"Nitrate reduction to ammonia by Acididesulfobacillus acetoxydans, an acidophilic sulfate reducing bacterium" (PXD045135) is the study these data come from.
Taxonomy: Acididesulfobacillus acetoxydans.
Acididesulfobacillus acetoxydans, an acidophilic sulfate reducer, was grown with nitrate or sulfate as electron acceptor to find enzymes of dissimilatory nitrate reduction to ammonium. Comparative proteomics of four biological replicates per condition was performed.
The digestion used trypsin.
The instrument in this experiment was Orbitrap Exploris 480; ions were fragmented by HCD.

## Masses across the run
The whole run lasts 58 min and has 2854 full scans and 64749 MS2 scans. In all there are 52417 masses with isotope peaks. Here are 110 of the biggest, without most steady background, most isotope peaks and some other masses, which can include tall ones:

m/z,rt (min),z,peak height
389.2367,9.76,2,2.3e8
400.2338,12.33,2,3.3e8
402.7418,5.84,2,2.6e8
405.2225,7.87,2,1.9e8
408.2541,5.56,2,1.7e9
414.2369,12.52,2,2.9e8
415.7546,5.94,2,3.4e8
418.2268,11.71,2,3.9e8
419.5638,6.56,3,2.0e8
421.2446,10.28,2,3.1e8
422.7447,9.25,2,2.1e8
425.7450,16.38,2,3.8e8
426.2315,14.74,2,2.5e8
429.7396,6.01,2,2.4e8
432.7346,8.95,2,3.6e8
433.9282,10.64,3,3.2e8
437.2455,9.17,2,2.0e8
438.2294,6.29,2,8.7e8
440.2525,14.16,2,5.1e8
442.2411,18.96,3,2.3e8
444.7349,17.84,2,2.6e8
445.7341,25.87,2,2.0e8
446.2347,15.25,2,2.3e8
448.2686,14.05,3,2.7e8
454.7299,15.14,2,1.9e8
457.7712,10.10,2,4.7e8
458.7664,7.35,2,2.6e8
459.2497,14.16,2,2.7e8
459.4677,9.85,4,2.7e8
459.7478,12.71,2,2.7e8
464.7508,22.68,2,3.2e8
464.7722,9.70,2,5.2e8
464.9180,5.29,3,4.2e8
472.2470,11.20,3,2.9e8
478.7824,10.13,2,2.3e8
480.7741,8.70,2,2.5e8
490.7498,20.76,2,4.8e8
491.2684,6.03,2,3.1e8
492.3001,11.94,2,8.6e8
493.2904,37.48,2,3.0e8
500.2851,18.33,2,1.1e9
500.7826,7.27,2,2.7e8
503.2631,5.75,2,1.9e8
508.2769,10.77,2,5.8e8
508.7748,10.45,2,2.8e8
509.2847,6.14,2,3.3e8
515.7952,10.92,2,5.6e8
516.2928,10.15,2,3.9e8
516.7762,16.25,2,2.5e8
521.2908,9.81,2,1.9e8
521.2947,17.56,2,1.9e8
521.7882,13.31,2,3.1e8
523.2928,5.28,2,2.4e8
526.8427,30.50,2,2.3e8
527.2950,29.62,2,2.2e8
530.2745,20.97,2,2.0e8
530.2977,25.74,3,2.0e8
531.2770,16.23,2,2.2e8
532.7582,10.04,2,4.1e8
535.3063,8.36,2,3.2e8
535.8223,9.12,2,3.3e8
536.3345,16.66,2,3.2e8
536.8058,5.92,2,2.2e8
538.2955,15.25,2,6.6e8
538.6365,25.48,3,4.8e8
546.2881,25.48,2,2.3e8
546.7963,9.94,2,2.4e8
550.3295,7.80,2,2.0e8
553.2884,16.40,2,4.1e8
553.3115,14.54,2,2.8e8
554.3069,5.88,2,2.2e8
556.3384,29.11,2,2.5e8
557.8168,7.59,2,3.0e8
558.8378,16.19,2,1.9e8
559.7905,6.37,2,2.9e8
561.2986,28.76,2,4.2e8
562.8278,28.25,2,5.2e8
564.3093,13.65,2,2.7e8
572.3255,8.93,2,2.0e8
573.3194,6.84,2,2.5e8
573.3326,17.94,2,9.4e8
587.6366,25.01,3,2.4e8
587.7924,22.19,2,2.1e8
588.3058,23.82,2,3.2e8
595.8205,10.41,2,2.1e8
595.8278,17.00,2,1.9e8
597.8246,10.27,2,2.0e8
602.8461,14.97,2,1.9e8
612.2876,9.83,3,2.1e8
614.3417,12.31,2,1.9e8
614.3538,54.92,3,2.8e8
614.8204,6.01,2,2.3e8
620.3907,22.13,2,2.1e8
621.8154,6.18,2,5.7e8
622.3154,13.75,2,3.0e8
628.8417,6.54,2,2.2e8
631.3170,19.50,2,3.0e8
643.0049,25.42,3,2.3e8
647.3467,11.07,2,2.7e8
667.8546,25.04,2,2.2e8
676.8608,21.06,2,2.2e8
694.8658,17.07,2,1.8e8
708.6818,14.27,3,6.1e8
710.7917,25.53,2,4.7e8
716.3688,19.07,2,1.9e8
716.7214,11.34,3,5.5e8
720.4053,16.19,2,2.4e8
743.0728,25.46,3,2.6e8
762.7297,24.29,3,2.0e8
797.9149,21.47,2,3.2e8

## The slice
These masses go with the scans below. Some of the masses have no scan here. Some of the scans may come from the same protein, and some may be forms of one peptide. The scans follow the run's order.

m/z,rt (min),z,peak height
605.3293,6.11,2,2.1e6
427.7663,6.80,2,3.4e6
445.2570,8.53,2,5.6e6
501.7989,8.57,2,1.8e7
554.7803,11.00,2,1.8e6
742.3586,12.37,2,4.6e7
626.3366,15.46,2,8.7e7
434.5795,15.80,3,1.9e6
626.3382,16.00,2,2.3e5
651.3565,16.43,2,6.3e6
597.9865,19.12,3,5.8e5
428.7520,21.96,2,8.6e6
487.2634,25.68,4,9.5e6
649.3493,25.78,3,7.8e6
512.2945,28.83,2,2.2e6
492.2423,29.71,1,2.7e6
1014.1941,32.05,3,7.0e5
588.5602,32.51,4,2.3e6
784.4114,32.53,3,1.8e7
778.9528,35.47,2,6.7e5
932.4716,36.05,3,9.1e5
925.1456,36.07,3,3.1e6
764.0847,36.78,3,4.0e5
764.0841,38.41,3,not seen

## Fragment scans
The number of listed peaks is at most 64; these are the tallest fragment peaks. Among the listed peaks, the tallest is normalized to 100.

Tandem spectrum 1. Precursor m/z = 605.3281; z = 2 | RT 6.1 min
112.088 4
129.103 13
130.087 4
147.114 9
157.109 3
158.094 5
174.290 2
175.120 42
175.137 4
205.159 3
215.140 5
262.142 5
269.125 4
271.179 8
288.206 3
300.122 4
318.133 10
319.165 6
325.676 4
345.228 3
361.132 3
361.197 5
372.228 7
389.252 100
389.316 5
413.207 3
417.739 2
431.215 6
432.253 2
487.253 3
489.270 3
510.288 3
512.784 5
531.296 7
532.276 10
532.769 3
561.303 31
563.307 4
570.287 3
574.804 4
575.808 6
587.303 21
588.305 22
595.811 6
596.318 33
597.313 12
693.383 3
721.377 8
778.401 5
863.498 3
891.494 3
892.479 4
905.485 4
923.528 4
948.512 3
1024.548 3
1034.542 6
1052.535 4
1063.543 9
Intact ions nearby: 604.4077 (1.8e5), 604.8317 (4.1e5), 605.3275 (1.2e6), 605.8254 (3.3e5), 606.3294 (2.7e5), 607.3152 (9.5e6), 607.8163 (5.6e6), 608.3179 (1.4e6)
Annotated peaks:
147.11 y1 +K
262.14 y2 +D
319.17 y3 +G
432.25 y4 +I
489.27 y5 +G
1024.55 y9
512.78 y9(2+)
721.38 b6
361.20 b6(2+)
778.40 b7 +G
891.49 b8 +I
948.51 b9 +G
1063.54 b10 +D
532.28 b10(2+)
129.10 y1-18
130.09 y1-17
158.09 a2
693.38 a6
863.50 a8
596.32 parent-18(2+)
112.09 R-17 immonium
Hits:
* GQHRIEGIGDK [high]
Protein: Cysteine synthase (DEACI_0293, A0A8S0X182)

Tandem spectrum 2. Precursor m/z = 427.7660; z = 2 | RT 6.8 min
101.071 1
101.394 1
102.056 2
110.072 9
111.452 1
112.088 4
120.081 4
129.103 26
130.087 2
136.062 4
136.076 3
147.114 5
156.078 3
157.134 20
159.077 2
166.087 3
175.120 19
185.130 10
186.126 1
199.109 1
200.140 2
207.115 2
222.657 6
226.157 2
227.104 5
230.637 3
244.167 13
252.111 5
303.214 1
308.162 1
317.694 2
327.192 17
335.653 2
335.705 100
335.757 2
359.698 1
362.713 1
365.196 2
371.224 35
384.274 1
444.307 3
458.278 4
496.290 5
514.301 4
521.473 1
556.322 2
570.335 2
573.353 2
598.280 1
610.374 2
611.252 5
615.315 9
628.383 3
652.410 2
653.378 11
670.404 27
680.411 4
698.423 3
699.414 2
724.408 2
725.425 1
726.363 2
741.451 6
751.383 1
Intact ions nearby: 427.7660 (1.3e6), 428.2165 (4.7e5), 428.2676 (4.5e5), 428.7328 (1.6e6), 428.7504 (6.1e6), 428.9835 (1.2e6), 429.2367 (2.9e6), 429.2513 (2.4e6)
Annotated peaks:
175.12 y1 +R
444.31 y3 +IR
573.35 y4 +E
670.40 y5 +P
335.71 y5(2+)
371.22 y6(2+) +A
185.13 b2 +IA
680.41 b6
556.32 y4-17
653.38 y5-17
327.19 y5-17(2+)
724.41 y6-17
362.71 y6-17(2+)
157.13 a2
199.11 PE-28 internal
227.10 PE internal
496.29 PEIR internal
102.06 E immonium
112.09 R-17 immonium
Hits:
* IAPEIRR [very high]
Protein: Cysteine synthase (DEACI_0293, A0A8S0X182)

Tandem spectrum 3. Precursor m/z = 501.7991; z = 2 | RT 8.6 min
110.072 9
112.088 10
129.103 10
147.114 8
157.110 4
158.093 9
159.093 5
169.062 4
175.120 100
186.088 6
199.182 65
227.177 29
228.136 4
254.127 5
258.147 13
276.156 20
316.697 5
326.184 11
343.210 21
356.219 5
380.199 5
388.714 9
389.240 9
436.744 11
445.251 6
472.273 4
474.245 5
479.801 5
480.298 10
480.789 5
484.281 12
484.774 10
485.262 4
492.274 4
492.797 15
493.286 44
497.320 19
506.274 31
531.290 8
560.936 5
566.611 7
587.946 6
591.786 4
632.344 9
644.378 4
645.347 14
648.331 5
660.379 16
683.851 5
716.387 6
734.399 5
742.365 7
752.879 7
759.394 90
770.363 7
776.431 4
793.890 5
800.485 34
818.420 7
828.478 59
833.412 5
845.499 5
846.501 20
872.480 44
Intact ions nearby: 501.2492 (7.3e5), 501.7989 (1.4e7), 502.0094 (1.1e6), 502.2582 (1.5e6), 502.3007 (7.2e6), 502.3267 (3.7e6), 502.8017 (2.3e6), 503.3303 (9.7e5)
Annotated peaks:
175.12 y1 +R
343.21 y3 +PA
506.27 y4 +Y
776.43 y6 +NR
388.71 y6(2+)
445.25 y7(2+) +L
227.18 b2 +LL
497.32 b4 +NR
660.38 b5 +Y
828.48 b7 +PA
157.11 y1-18
158.09 y1-17
326.18 y3-17
645.35 y5-17
759.39 y6-17
380.20 y6-17(2+)
872.48 y7-17
436.74 y7-17(2+)
480.30 b4-17
199.18 a2
800.49 a7
492.80 parent-18(2+)
493.29 parent-17(2+)
228.14 LN internal
112.09 R-17 immonium
Hits:
* LLNRYPAR [very high]
Protein: 4Fe-4S ferredoxin-type, iron-sulphur binding domain protein (DEACI_1012, A0A8S0W772)

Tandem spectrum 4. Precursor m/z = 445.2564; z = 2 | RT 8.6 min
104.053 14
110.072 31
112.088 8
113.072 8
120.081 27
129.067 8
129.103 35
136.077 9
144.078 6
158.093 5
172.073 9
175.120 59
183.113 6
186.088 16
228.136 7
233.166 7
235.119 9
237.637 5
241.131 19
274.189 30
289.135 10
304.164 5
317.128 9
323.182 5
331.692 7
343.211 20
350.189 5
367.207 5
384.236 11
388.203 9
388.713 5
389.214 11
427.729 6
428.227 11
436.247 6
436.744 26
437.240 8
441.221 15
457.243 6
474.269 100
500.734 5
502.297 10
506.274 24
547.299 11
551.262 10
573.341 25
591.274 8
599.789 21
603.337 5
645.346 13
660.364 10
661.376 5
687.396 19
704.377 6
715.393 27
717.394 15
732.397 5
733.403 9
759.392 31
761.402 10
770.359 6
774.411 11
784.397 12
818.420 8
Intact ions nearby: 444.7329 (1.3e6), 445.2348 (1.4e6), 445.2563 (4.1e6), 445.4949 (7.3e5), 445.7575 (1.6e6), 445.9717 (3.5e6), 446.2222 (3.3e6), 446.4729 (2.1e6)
Against scan 3, the neutral mass is about 113.09 Da lighter. Recurring here: that scan's y1, y3, y4 and y6(2+). Shifted by that mass: scan 3's b4 to 384.24 (b3 here), b5 to 547.30 (b4 here), b7 to 715.39 (b6 here).
Annotated peaks:
175.12 y1 +R
343.21 y3 +PA
506.27 y4 +Y
331.69 y5(2+) +R
388.71 y6(2+) +N
228.14 b2 +LN
384.24 b3 +R
547.30 b4 +Y
715.39 b6 +PA
158.09 y1-17
645.35 y5-17
323.18 y5-17(2+)
759.39 y6-17
367.21 b3-17
687.40 a6
436.25 parent-18(2+)
436.74 parent-17(2+)
112.09 R-17 immonium
136.08 Y immonium
Hits:
* LNRYPAR [very high]
Protein: 4Fe-4S ferredoxin-type, iron-sulphur binding domain protein (DEACI_1012, A0A8S0W772)

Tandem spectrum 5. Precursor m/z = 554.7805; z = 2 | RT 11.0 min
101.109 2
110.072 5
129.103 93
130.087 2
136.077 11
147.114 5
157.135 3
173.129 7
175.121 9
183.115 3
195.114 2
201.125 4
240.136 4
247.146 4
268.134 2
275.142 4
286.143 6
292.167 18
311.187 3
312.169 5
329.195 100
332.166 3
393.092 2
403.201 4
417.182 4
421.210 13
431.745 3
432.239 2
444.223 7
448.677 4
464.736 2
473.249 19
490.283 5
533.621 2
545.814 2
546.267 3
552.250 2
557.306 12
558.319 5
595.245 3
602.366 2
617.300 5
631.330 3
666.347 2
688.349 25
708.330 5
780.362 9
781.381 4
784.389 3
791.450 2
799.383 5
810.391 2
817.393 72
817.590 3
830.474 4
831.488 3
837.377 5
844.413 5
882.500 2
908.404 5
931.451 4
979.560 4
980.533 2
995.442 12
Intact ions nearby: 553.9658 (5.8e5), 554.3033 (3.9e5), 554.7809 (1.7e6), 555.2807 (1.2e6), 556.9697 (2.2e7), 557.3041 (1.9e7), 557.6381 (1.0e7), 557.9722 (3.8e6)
Annotated peaks:
175.12 y1 +R
329.20 y3 +PG
444.22 y4 +D
557.31 y5 +L
688.35 y6 +M
817.39 y7 +E
473.25 y8(2+) +K
292.17 b2 +YK
421.21 b3 +E
552.25 b4 +M
780.36 b6 +LD
311.19 y3-18
312.17 y3-17
799.38 y7-18
464.74 y8-17(2+)
275.14 b2-17
403.20 b3-18
546.27 parent-17(2+)
101.11 K immonium
136.08 Y immonium
Hits:
* YKEMLDPGR [very high]
Protein: Cysteine synthase (DEACI_0293, A0A8S0X182)

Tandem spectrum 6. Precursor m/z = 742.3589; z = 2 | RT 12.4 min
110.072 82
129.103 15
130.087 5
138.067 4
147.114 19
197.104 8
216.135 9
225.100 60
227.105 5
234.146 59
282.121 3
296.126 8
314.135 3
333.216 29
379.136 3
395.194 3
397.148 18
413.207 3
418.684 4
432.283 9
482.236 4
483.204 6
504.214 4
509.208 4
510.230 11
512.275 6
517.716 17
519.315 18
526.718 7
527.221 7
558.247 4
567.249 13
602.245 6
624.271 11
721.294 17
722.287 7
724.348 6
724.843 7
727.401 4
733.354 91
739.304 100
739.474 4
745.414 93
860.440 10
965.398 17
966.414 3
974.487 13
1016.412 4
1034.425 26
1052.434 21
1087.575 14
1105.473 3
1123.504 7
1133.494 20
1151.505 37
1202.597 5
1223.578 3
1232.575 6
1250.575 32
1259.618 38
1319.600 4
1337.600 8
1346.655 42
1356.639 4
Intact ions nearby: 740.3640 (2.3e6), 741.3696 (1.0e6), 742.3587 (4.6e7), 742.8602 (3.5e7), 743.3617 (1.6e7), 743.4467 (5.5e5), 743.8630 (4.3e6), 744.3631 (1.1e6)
Annotated peaks:
147.11 y1 +K
234.15 y2 +S
333.22 y3 +V
432.28 y4 +V
519.32 y5 +S
745.41 y7 +PE
860.44 y8 +D
974.49 y9 +N
1087.58 y10 +L
1202.60 y11 +D
1259.62 y12 +G
1346.66 y13 +S
225.10 b2 +HS
282.12 b3 +G
397.15 b4 +D
510.23 b5 +L
624.27 b6 +N
739.30 b7 +D
418.68 b8(2+) +P
965.40 b9 +E
483.20 b9(2+)
1052.43 b10 +S
526.72 b10(2+)
1151.51 b11 +V
1250.58 b12 +V
1337.60 b13 +S
129.10 y1-18
130.09 y1-17
216.14 y2-18
727.40 y7-18
379.14 b4-18
721.29 b7-18
722.29 b7-17
1034.43 b10-18
517.72 b10-18(2+)
1133.49 b11-18
567.25 b11-18(2+)
1232.58 b12-18
1319.60 b13-18
197.10 a2
482.24 a5
1123.50 a11
733.35 parent-18(2+)
227.11 PE internal
296.13 PES-18 internal
314.14 PES internal
413.21 PESV internal
512.28 PESVV internal
110.07 H immonium
527.22 b10(2+)+i
Hits:
* HSGDLNDPESVVSK [very high]
Protein: 4Fe-4S ferredoxin-type, iron-sulphur binding domain protein (DEACI_1012, A0A8S0W772)

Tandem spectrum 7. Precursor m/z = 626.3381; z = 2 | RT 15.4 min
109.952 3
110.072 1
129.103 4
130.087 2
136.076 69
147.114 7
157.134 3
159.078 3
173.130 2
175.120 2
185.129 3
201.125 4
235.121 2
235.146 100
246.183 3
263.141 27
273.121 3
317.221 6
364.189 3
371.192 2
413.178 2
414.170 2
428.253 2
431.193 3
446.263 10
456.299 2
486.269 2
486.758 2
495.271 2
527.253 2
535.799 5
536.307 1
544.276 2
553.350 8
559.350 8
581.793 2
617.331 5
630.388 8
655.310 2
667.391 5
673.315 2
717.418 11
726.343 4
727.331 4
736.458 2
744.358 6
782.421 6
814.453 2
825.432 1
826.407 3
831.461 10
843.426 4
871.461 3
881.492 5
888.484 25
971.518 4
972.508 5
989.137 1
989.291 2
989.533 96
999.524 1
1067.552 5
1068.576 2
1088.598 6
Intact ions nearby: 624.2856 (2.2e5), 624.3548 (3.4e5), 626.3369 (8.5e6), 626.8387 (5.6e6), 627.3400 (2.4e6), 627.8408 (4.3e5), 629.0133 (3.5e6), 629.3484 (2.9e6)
Annotated peaks:
147.11 y1 +K
246.18 y2 +V
317.22 y3 +A
446.26 y4 +E
559.35 y5 +I
630.39 y6 +A
717.42 y7 +S
831.46 y8 +N
888.48 y9 +G
989.53 y10 +T
495.27 y10(2+)
1088.60 y11 +V
263.14 b2 +YV
364.19 b3 +T
129.10 y1-18
130.09 y1-17
428.25 y4-18
871.46 y9-17
971.52 y10-18
972.51 y10-17
486.27 y10-18(2+)
486.76 y10-17(2+)
535.80 y11-18(2+)
235.15 a2
617.33 parent-18(2+)
159.08 TG internal
173.13 VT-28 internal
201.13 VT internal
273.12 TGN internal
136.08 Y immonium
Hits:
* YVTGNSAIEAVK [very high]
Protein: Cysteine synthase (DEACI_0293, A0A8S0X182)
Probable second peptide in the scan: LAGEVDNPPLAR/2 at m/z 626.35, with y1 175.12, b2 185.13, b4 371.19, y4 456.30, y5 553.35, y6 667.39, y7 782.42, y8 881.49, y10 1067.55

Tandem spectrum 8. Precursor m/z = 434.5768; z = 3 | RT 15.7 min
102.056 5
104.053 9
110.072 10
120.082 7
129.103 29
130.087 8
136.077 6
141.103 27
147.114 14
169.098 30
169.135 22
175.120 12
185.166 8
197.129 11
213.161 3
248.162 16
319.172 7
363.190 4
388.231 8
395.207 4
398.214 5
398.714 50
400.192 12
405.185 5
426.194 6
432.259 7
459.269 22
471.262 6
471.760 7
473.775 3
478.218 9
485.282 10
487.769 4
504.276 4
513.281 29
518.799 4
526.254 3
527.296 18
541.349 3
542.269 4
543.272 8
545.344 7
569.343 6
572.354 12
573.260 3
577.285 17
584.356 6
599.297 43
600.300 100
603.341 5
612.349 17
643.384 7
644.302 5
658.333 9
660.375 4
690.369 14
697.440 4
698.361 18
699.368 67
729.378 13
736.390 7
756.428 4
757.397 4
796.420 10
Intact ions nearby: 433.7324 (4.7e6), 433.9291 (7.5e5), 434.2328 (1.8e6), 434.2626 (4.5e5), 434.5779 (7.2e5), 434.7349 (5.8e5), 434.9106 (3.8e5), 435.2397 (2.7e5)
Annotated peaks:
147.11 y1 +K
248.16 y2 +T
363.19 y3 +D
478.22 y4 +D
577.29 y5 +V
690.37 y6 +L
400.19 b4
513.28 b5 +I
612.35 b6 +V
129.10 y1-18
130.09 y1-17
471.76 y9-17(2+)
485.28 a5
584.36 a6
Hits:
* RADGIVLVDDTK [very high]
Protein: 4Fe-4S ferredoxin-type, iron-sulphur binding domain protein (DEACI_1012, A0A8S0W772)

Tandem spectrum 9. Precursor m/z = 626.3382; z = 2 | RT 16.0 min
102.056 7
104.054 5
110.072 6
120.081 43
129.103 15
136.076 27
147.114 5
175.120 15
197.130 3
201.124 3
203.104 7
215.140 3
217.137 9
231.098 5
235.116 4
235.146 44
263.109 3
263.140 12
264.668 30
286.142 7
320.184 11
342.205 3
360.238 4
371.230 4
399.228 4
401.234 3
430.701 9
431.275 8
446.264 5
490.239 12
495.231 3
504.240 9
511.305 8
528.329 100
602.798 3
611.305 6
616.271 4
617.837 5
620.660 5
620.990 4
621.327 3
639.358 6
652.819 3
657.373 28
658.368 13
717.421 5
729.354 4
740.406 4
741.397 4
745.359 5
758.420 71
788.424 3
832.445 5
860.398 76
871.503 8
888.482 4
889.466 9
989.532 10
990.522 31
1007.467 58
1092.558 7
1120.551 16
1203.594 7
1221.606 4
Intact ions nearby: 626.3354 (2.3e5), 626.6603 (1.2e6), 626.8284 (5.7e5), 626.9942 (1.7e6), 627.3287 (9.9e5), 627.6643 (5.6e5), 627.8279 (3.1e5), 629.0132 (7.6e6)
The same precursor as scan 7. Recurring here: that scan's b2, y1, y4, y7, y9 and y10.
Annotated peaks:
147.11 y1 +K
446.26 y4 +EAV
717.42 y7 +SAI
888.48 y9 +GN
989.53 y10 +T
263.14 b2 +YV
129.10 y1-18
235.15 a2
102.06 E immonium
136.08 Y immonium
Hits:
* YVTGNSAIEAVK [high]
Protein: Cysteine synthase (DEACI_0293, A0A8S0X182)
Probable second peptide in the scan: MIRQESDFLTEPAGKR/3 at m/z 626.66, with y1 175.12, y3 360.24, b3 401.23, y4 431.28, y5 528.33, y6 657.37, y7 758.42, b7 860.40, y8 871.50, b8 1007.47, b9 1120.55, b10 1221.61

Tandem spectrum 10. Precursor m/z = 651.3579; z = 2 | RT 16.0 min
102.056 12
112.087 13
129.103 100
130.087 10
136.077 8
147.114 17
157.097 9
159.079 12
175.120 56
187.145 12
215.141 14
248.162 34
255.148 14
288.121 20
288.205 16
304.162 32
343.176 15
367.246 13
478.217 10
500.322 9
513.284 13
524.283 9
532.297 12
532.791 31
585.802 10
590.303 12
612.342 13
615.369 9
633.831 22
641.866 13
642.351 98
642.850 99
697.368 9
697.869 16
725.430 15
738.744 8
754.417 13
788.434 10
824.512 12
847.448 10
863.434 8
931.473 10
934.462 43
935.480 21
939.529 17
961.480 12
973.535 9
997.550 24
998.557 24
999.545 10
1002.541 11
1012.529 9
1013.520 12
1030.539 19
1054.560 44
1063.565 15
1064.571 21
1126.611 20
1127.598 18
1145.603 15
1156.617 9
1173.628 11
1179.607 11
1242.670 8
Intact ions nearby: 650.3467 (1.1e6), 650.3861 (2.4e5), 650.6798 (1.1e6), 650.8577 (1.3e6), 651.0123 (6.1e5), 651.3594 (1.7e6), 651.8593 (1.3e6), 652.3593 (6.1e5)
Same neutral mass as scan 8, at another charge and at about the same time. Recurring here: that scan's b5, b6, y1, y2 and y4.
Annotated peaks:
147.11 y1 +K
248.16 y2 +T
478.22 y4 +DD
1145.60 y11
343.18 b3 +RAD
513.28 b5 +GI
612.34 b6 +V
725.43 b7 +L
824.51 b8 +V
939.53 b9 +D
1054.56 b10 +D
129.10 y1-18
130.09 y1-17
1127.60 y11-18
642.35 parent-18(2+)
642.85 parent-17(2+)
112.09 R-17 immonium
Hits:
* RADGIVLVDDTK [very high]
Protein: 4Fe-4S ferredoxin-type, iron-sulphur binding domain protein (DEACI_1012, A0A8S0W772)

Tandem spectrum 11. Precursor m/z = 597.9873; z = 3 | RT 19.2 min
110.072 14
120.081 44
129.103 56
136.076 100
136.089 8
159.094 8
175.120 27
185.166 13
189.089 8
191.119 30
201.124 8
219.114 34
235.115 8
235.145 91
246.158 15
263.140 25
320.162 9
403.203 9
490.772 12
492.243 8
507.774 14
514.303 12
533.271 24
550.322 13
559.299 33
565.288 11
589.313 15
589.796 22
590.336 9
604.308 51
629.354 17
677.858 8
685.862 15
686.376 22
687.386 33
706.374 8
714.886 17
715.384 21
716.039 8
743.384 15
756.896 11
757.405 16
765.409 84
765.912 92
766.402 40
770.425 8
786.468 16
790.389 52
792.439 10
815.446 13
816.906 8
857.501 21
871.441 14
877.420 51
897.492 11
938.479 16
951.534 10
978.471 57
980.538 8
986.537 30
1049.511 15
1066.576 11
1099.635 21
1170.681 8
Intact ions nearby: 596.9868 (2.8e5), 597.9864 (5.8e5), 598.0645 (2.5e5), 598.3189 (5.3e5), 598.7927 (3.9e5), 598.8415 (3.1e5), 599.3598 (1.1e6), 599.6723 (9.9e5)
Compared with scan 9, this peptide measures about 540.28 Da heavier. The peaks in common include that scan's b2. Moved by the same mass: that scan's y1 to 687.39 (y7 here), y4 to 986.54 (y10 here).
Annotated peaks:
175.12 y1 +R
403.20 y4 +GNG
559.30 y6 +GV
687.39 y7 +K
786.47 y8 +V
857.50 y9 +A
986.54 y10 +E
1099.64 y11 +I
550.32 y11(2+)
1170.68 y12 +A
629.35 y13(2+) +S
686.38 y14(2+) +N
714.89 y15(2+) +G
765.41 y16(2+) +T
263.14 b2 +YV
677.86 y14-17(2+)
706.37 y15-17(2+)
756.90 y16-17(2+)
715.38 b15-17(2+)
235.15 a2
136.08 Y immonium
765.91 y16(2+)+i
Hits:
* YVTGNSAIEAVKGVGNGR [very high]
Protein: Cysteine synthase (DEACI_0293, A0A8S0X182)
Probable second peptide in the scan: FATSWATQER/2 at m/z 598.79, with b2 219.11, b3 320.16, y4 533.27, y5 604.31, y6 790.39, y7 877.42, y8 978.47, y9 1049.51

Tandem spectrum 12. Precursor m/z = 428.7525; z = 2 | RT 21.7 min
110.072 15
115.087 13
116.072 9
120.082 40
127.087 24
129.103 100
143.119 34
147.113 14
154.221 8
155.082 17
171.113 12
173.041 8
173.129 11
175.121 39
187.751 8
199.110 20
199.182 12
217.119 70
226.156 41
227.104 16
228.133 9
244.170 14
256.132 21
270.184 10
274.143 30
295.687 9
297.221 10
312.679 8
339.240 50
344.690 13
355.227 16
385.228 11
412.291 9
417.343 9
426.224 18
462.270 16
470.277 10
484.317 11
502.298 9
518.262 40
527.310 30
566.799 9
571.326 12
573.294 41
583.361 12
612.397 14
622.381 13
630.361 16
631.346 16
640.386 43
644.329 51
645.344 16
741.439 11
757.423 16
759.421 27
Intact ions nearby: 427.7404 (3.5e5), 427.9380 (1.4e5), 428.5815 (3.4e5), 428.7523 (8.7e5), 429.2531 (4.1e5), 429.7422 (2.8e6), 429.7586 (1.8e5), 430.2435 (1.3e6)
Annotated peaks:
217.12 y2 +PT
274.14 y3 +G
518.26 y5 +PF
631.35 y6 +I
226.16 b2 +PK
339.24 b3 +I
583.36 b5 +PF
640.39 b6 +G
199.11 y2-18
256.13 y3-18
120.08 F immonium
Hits:
* PKIPFGPT [high]
Protein: Cysteine synthase (DEACI_0293, A0A8S0X182)

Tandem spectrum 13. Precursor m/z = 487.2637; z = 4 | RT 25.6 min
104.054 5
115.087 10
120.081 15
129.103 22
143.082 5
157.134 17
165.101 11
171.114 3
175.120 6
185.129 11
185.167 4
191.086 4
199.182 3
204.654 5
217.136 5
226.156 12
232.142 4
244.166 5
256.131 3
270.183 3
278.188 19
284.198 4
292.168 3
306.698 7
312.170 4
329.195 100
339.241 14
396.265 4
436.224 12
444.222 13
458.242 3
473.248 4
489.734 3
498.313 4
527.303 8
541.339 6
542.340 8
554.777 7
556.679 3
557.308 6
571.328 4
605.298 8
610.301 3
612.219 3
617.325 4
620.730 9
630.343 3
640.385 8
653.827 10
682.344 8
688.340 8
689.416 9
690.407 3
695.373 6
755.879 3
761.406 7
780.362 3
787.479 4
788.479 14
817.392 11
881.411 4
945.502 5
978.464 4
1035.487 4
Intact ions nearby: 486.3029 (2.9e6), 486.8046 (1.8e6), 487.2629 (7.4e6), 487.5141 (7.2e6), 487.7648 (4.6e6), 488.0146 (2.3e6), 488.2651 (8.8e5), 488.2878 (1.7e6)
Compared with scan 5, this peptide measures about 837.48 Da heavier. Recurring here: that scan's y1, y3, y4, y5, y6, y7 and y8(2+).
Annotated peaks:
175.12 y1 +R
232.14 y2 +G
329.20 y3 +P
165.10 y3(2+)
444.22 y4 +D
557.31 y5 +L
688.34 y6 +M
817.39 y7 +E
473.25 y8(2+) +K
554.78 y9(2+) +Y
605.30 y10(2+) +T
653.83 y11(2+) +P
436.22 y11(3+)
682.34 y12(2+) +G
755.88 y13(2+) +F
226.16 b2 +PK
339.24 b3 +I
640.39 b6 +PFG
695.37 b12(2+)
312.17 y3-17
256.13 GPT internal
292.17 YK internal
104.05 M immonium
120.08 F immonium
Hits:
* PKIPFGPTYKEMLDPGR [very high]
Protein: Cysteine synthase (DEACI_0293, A0A8S0X182)

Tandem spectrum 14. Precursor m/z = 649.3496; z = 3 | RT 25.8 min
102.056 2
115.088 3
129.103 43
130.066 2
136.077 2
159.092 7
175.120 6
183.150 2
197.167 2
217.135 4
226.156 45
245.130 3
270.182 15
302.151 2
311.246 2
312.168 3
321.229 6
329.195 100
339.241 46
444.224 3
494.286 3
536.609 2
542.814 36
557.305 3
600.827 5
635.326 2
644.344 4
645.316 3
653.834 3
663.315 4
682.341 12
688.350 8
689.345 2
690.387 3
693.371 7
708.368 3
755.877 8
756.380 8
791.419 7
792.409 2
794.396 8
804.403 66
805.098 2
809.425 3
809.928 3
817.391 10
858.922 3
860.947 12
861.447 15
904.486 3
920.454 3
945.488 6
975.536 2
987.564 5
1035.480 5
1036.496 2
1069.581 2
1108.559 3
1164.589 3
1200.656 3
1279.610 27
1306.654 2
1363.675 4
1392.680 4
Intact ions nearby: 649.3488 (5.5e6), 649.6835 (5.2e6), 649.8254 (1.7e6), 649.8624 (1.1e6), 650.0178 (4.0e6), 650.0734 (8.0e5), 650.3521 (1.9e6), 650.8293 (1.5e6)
Same neutral mass as scan 13, at another charge and at about the same time. Recurring here: that scan's y3, y4, y5, y6, y7, y11(2+), y12(2+) and y13(2+).
Annotated peaks:
175.12 y1 +R
329.20 y3 +PG
444.22 y4 +D
557.31 y5 +L
688.35 y6 +M
817.39 y7 +E
945.49 y8 +K
1108.56 y9 +Y
1306.65 y11 +PT
653.83 y11(2+)
1363.68 y12 +G
682.34 y12(2+)
755.88 y13(2+) +F
804.40 y14(2+) +P
860.95 y15(2+) +I
226.16 b2 +PK
339.24 b3 +I
809.43 b14(2+)
312.17 y3-17
645.32 y11-17(2+)
321.23 b3-18
311.25 a3
217.14 PF-28 internal
245.13 PF internal
302.15 PFG internal
663.32 PFGPTY internal
102.06 E immonium
136.08 Y immonium
756.38 y13(2+)+i
809.93 b14(2+)+i
861.45 y15(2+)+i
Hits:
* PKIPFGPTYKEMLDPGR [very high]
Protein: Cysteine synthase (DEACI_0293, A0A8S0X182)

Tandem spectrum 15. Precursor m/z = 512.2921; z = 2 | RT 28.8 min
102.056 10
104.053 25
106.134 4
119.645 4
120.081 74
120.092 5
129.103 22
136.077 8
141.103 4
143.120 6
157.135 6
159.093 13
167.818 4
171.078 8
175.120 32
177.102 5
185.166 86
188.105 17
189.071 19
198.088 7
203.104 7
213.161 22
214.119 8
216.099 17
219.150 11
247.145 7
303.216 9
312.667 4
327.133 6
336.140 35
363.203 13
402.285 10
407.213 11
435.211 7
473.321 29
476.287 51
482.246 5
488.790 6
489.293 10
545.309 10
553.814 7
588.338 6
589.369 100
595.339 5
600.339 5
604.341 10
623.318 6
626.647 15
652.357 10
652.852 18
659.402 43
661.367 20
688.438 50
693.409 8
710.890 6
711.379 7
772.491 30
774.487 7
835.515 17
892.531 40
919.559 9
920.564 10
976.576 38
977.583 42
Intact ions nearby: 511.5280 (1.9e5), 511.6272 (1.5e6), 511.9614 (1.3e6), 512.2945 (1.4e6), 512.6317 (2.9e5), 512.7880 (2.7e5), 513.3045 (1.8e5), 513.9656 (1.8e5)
Annotated peaks:
175.12 y1 +R
363.20 y3 +TS
476.29 y4 +I
589.37 y5 +I
688.44 y6 +V
835.52 y7 +F
892.53 y8 +G
189.07 b2 +MG
336.14 b3 +F
435.21 b4 +V
661.37 b6 +II
407.21 a4
219.15 FV-28 internal
247.15 FV internal
104.05 M immonium
120.08 F immonium
Hits:
* MGFVIITSR [very high]
Protein: 4Fe-4S ferredoxin-type, iron-sulphur binding domain protein (DEACI_1012, A0A8S0W772)
Probable second peptide in the scan: IVNTEGFLWAVKR/3 at m/z 511.63, with b2 213.16, y2 303.22, y3 402.29, y4 473.32, y5 659.40, y6 772.49, y7 919.56, y8 976.58

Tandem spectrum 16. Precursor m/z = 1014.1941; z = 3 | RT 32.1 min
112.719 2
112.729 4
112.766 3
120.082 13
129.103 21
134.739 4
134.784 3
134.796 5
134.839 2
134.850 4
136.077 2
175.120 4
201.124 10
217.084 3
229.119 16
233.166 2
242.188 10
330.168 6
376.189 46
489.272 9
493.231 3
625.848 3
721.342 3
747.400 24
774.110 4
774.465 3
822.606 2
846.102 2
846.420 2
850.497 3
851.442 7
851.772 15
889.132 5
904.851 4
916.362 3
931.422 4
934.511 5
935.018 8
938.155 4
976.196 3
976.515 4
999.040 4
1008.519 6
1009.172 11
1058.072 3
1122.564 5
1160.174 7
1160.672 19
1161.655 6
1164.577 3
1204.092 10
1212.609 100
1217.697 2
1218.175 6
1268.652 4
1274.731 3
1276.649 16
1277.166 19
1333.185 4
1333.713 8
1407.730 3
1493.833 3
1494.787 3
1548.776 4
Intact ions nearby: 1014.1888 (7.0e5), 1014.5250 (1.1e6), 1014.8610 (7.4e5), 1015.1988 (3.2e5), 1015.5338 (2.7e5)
Annotated peaks:
175.12 y1 +R
747.40 y12(2+)
1212.61 y20(2+)
1276.65 y21(2+) +K
1333.19 y22(2+) +L
889.13 y22(3+)
938.16 y23(3+) +F
229.12 b2 +DI
376.19 b3 +F
489.27 b4 +L
1204.09 y20-17(2+)
1268.65 b11-17
201.12 a2
1008.52 parent-17(3+)
242.19 LK internal
120.08 F immonium
136.08 Y immonium
Hits:
* DIFLKPNTENIFDFRGPEAKEQLYR [high]
Protein: Cysteine synthase (DEACI_0293, A0A8S0X182)

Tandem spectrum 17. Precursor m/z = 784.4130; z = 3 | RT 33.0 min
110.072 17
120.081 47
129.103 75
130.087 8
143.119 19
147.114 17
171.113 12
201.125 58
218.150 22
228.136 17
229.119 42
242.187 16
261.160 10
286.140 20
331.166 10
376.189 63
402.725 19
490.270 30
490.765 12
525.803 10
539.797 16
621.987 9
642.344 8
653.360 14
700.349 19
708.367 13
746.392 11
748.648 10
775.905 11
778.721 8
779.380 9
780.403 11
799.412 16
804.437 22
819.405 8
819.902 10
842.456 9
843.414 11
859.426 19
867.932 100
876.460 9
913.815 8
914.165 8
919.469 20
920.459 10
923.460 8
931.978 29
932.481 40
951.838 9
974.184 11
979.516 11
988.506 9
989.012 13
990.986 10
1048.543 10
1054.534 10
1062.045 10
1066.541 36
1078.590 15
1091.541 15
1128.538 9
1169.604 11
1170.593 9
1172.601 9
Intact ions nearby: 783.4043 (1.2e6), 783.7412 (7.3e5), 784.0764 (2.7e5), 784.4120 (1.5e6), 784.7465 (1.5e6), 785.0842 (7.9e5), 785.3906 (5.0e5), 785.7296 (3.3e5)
Relative to scan 16, this peptide measures about 689.34 Da lighter. The peaks in common include that scan's b2 and b3. Moved by the same mass, divided by the ion's charge: that scan's y12(2+) to 402.73 (y7(2+) here), y20(2+) to 867.93 (y15(2+) here), y21(2+) to 931.98 (y16(2+) here).
Annotated peaks:
147.11 y1 +K
218.15 y2 +A
804.44 y7
402.73 y7(2+)
919.47 y8 +D
1066.54 y9 +F
819.41 y14(2+)
867.93 y15(2+) +P
931.98 y16(2+) +K
229.12 b2 +DI
376.19 b3 +F
1172.60 b10
129.10 y1-18
130.09 y1-17
859.43 y15-17(2+)
923.46 y16-17(2+)
979.52 y17-18(2+)
708.37 b12-17(2+)
201.13 a2
228.14 NI internal
242.19 LK internal
261.16 IF internal
120.08 F immonium
819.90 y14(2+)+i
932.48 y16(2+)+i
Hits:
* DIFLKPNTENIFDFRGPEAK [very high]
Protein: Cysteine synthase (DEACI_0293, A0A8S0X182)

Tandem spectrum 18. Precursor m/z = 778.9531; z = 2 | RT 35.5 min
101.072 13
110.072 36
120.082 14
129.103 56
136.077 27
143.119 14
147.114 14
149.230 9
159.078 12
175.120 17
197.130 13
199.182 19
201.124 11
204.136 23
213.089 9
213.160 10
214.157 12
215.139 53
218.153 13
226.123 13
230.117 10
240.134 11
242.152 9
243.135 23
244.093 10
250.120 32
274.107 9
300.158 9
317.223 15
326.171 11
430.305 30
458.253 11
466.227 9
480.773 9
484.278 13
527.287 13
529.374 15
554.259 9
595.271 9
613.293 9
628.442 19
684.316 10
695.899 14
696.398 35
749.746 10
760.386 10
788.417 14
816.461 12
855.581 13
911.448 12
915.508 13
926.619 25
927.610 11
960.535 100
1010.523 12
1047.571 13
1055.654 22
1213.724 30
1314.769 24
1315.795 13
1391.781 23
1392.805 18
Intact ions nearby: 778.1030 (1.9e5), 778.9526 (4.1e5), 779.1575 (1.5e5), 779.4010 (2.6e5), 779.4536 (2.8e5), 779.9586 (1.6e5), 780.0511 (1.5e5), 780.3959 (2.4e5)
Annotated peaks:
147.11 y1 +K
204.14 y2 +G
317.22 y3 +L
430.31 y4 +L
529.37 y5 +V
628.44 y6 +V
1055.65 y10
1213.72 y12 +GT
1314.77 y13 +T
243.14 b2 +EL
129.10 y1-18
326.17 b3-18
613.29 b6-18
911.45 b9-18
1010.52 b10-18
215.14 a2
Hits:
* ELTGTEANIVVLLGK [very high]
Protein: Cysteine synthase (DEACI_0293, A0A8S0X182)

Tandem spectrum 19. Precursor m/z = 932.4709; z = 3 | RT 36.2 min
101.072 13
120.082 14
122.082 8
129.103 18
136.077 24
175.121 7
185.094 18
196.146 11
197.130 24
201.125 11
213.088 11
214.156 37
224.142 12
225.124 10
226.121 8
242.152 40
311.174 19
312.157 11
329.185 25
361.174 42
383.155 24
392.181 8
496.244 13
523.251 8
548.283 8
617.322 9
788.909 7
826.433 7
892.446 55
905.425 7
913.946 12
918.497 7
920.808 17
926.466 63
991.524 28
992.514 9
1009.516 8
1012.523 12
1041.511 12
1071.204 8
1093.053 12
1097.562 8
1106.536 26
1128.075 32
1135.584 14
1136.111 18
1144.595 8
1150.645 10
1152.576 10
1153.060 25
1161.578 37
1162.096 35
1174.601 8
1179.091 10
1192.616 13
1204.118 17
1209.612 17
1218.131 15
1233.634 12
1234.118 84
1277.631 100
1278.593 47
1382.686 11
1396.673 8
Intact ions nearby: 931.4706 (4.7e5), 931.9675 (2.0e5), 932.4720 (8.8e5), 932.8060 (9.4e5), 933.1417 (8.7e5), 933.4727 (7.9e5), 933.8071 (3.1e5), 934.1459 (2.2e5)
Annotated peaks:
361.17 y4
892.45 y9
991.52 y10 +V
1106.54 y11 +D
1382.69 y13 +YI
1128.08 y21(2+)
1234.12 y23(2+) +PD
1277.63 y24(2+) +S
242.15 b2 +QL
329.19 b3 +S
926.47 b9
788.91 b14(2+)
1161.58 b21(2+)
1218.13 b22(2+) +I
224.14 b2-18
225.12 b2-17
311.17 b3-18
312.16 b3-17
523.25 b5-18
1233.63 b12-17
617.32 b12-17(2+)
1396.67 b13-17
992.51 b18-17(2+)
1152.58 b21-18(2+)
1153.06 b21-17(2+)
1209.61 b22-17(2+)
101.07 a1
214.16 a2
185.09 SP internal
197.13 VP internal
201.13 LS internal
213.09 PD internal
392.18 YID internal
136.08 Y immonium
Hits:
* QLSPDAGTRPNIYYIDVPVAEIPSGT with a sodium ion in place of a proton (+21.982 Da); the site is not settled [low]
Protein: 4Fe-4S ferredoxin-type, iron-sulphur binding domain protein (DEACI_1012, A0A8S0W772), if the peptide is right

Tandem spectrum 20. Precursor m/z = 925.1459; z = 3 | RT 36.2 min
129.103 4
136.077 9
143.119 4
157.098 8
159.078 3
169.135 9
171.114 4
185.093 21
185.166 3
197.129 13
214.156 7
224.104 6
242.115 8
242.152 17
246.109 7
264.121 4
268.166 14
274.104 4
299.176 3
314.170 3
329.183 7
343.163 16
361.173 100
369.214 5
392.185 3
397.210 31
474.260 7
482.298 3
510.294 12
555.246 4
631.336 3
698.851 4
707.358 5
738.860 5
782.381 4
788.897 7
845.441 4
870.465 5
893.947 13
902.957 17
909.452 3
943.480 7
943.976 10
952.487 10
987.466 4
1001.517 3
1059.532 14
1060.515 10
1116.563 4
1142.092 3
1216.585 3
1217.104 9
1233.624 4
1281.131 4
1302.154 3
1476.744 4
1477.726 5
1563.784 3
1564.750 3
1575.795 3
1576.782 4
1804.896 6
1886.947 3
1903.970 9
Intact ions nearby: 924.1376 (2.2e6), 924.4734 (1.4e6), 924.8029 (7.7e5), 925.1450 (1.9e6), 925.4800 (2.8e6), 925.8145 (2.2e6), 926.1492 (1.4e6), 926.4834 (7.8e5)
Annotated peaks:
264.12 y3 +SGT
361.17 y4 +P
474.26 y5 +I
870.47 y9
242.15 b2 +QL
329.18 b3 +S
707.36 b13(2+)
1576.78 b14 +Y
788.90 b14(2+)
845.44 b15(2+) +I
1804.90 b16 +D
902.96 b16(2+)
1903.97 b17 +V
952.49 b17(2+)
159.08 y2-18
246.11 y3-18
343.16 y4-18
909.45 b9-17
1233.62 b12-17
698.85 b13-17(2+)
893.95 b16-18(2+)
1886.95 b17-17
943.48 b17-18(2+)
943.98 b17-17(2+)
1142.09 b21-17(2+)
214.16 a2
143.12 VA-28 internal
157.10 SP-28 internal
169.14 VP-28 internal
171.11 VA internal
185.09 SP internal
197.13 VP internal
224.10 PSG-18 internal
242.12 PSG internal
268.17 PVA internal
314.17 AEI internal
392.19 YID internal
397.21 PVAE internal
510.29 PVAEI internal
555.25 YYID internal
136.08 Y immonium
Hits:
* QLSPDAGTRPNIYYIDVPVAEIPSGT [high]
Protein: 4Fe-4S ferredoxin-type, iron-sulphur binding domain protein (DEACI_1012, A0A8S0W772)

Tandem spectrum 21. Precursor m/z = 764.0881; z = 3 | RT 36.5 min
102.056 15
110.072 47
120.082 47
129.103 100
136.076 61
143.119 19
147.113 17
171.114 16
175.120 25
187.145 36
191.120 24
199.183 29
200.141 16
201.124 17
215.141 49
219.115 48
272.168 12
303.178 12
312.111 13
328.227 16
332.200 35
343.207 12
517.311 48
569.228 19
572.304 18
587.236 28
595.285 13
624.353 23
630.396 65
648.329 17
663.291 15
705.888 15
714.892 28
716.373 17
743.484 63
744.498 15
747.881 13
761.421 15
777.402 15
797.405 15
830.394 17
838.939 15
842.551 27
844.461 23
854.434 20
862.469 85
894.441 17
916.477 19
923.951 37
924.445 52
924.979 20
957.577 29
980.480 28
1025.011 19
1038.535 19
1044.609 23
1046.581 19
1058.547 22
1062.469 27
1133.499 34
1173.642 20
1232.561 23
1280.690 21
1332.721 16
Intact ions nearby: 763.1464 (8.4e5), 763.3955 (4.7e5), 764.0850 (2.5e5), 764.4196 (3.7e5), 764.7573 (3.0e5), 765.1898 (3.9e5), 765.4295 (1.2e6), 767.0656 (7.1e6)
Annotated peaks:
175.12 y1 +R
303.18 y2 +Q
517.31 y4 +TL
630.40 y5 +L
743.48 y6 +I
842.55 y7 +V
957.58 y8 +D
1044.61 y9 +S
1173.64 y10 +E
714.89 y13(2+) +PGT
761.42 b7
862.47 b8 +T
705.89 y13-18(2+)
844.46 b8-18
328.23 ILT internal
587.24 PGTESD internal
102.06 E immonium
136.08 Y immonium
Hits:
* YGAKLDLTPGTESDVILTLQR [very high]
Protein: Cysteine synthase (DEACI_0293, A0A8S0X182)

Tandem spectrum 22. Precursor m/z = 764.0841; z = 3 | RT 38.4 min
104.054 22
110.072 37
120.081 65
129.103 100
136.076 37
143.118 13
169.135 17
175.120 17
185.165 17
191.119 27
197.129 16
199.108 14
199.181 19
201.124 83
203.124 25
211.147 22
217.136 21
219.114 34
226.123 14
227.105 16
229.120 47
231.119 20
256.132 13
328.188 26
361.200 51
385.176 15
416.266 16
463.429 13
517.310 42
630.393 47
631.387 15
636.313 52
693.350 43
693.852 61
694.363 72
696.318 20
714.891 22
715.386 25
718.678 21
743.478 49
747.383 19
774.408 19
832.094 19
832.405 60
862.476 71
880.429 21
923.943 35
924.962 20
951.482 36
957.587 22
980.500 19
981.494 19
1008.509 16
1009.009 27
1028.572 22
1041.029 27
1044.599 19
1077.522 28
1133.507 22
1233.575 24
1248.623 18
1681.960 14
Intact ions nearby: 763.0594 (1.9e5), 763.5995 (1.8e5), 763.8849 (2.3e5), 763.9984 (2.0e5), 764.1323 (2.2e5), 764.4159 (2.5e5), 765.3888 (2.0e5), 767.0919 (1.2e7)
The same precursor as scan 21, but 2 min later. The peaks in common include that scan's b8, y1, y4, y5, y6, y8, y9 and y13(2+).
Annotated peaks:
175.12 y1 +R
416.27 y3 +LQ
517.31 y4 +T
630.39 y5 +L
743.48 y6 +I
957.59 y8 +DV
1044.60 y9 +S
714.89 y13(2+)
862.48 b8
136.08 Y immonium
715.39 y13(2+)+i
Hits:
* YGAKLDLTPGTESDVILTLQR [high]
Protein: Cysteine synthase (DEACI_0293, A0A8S0X182)

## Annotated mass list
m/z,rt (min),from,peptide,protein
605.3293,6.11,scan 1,GQHRIEGIGDK,Cysteine synthase (A0A8S0X182)
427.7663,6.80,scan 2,IAPEIRR,Cysteine synthase (A0A8S0X182)
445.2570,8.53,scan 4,LNRYPAR,"4Fe-4S ferredoxin-type, iron-sulphur binding domain protein (A0A8S0W772)"
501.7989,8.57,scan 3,LLNRYPAR,"4Fe-4S ferredoxin-type, iron-sulphur binding domain protein (A0A8S0W772)"
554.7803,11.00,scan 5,YKEMLDPGR,Cysteine synthase (A0A8S0X182)
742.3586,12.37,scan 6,HSGDLNDPESVVSK,"4Fe-4S ferredoxin-type, iron-sulphur binding domain protein (A0A8S0W772)"
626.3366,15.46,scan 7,YVTGNSAIEAVK,Cysteine synthase (A0A8S0X182)
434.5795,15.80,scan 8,RADGIVLVDDTK,"4Fe-4S ferredoxin-type, iron-sulphur binding domain protein (A0A8S0W772)"
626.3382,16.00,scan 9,YVTGNSAIEAVK,Cysteine synthase (A0A8S0X182)
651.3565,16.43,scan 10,RADGIVLVDDTK,"4Fe-4S ferredoxin-type, iron-sulphur binding domain protein (A0A8S0W772)"
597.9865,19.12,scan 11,YVTGNSAIEAVKGVGNGR,Cysteine synthase (A0A8S0X182)
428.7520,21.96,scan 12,PKIPFGPT,Cysteine synthase (A0A8S0X182)
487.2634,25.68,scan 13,PKIPFGPTYKEMLDPGR,Cysteine synthase (A0A8S0X182)
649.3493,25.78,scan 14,PKIPFGPTYKEMLDPGR,Cysteine synthase (A0A8S0X182)
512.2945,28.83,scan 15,MGFVIITSR,"4Fe-4S ferredoxin-type, iron-sulphur binding domain protein (A0A8S0W772)"
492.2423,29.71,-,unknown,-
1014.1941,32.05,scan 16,DIFLKPNTENIFDFRGPEAKEQLYR,Cysteine synthase (A0A8S0X182)
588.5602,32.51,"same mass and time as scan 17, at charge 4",DIFLKPNTENIFDFRGPEAK,Cysteine synthase (A0A8S0X182)
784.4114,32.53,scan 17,DIFLKPNTENIFDFRGPEAK,Cysteine synthase (A0A8S0X182)
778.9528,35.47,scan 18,ELTGTEANIVVLLGK,Cysteine synthase (A0A8S0X182)
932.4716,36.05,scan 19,"QLSPDAGTRPNIYYIDVPVAEIPSGT and a sodium ion in place of a proton (+21.982 Da), position not fixed by the fragments (only a guess)","4Fe-4S ferredoxin-type, iron-sulphur binding domain protein (A0A8S0W772), if the peptide is right"
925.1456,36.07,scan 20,QLSPDAGTRPNIYYIDVPVAEIPSGT,"4Fe-4S ferredoxin-type, iron-sulphur binding domain protein (A0A8S0W772)"
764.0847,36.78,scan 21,YGAKLDLTPGTESDVILTLQR,Cysteine synthase (A0A8S0X182)
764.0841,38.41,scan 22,YGAKLDLTPGTESDVILTLQR,Cysteine synthase (A0A8S0X182)

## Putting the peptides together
- Scans 1, 2, 5, 7, 9, 11, 12, 13, 14, 16, 17, 18, 21 and 22: 11 peptides of Cysteine synthase (DEACI_0293, A0A8S0X182). These scans cover residues 2-25, 60-74, 148-168, 195-212, 258-268 and 383-407 of its 450 residues.
- Scans 3, 4, 6, 8, 10, 15 and 20: 6 peptides of 4Fe-4S ferredoxin-type, iron-sulphur binding domain protein (DEACI_1012, A0A8S0W772). These scans cover residues 5-13, 80-91 and 144-191 of its 191 residues. Scan 19 may belong here too.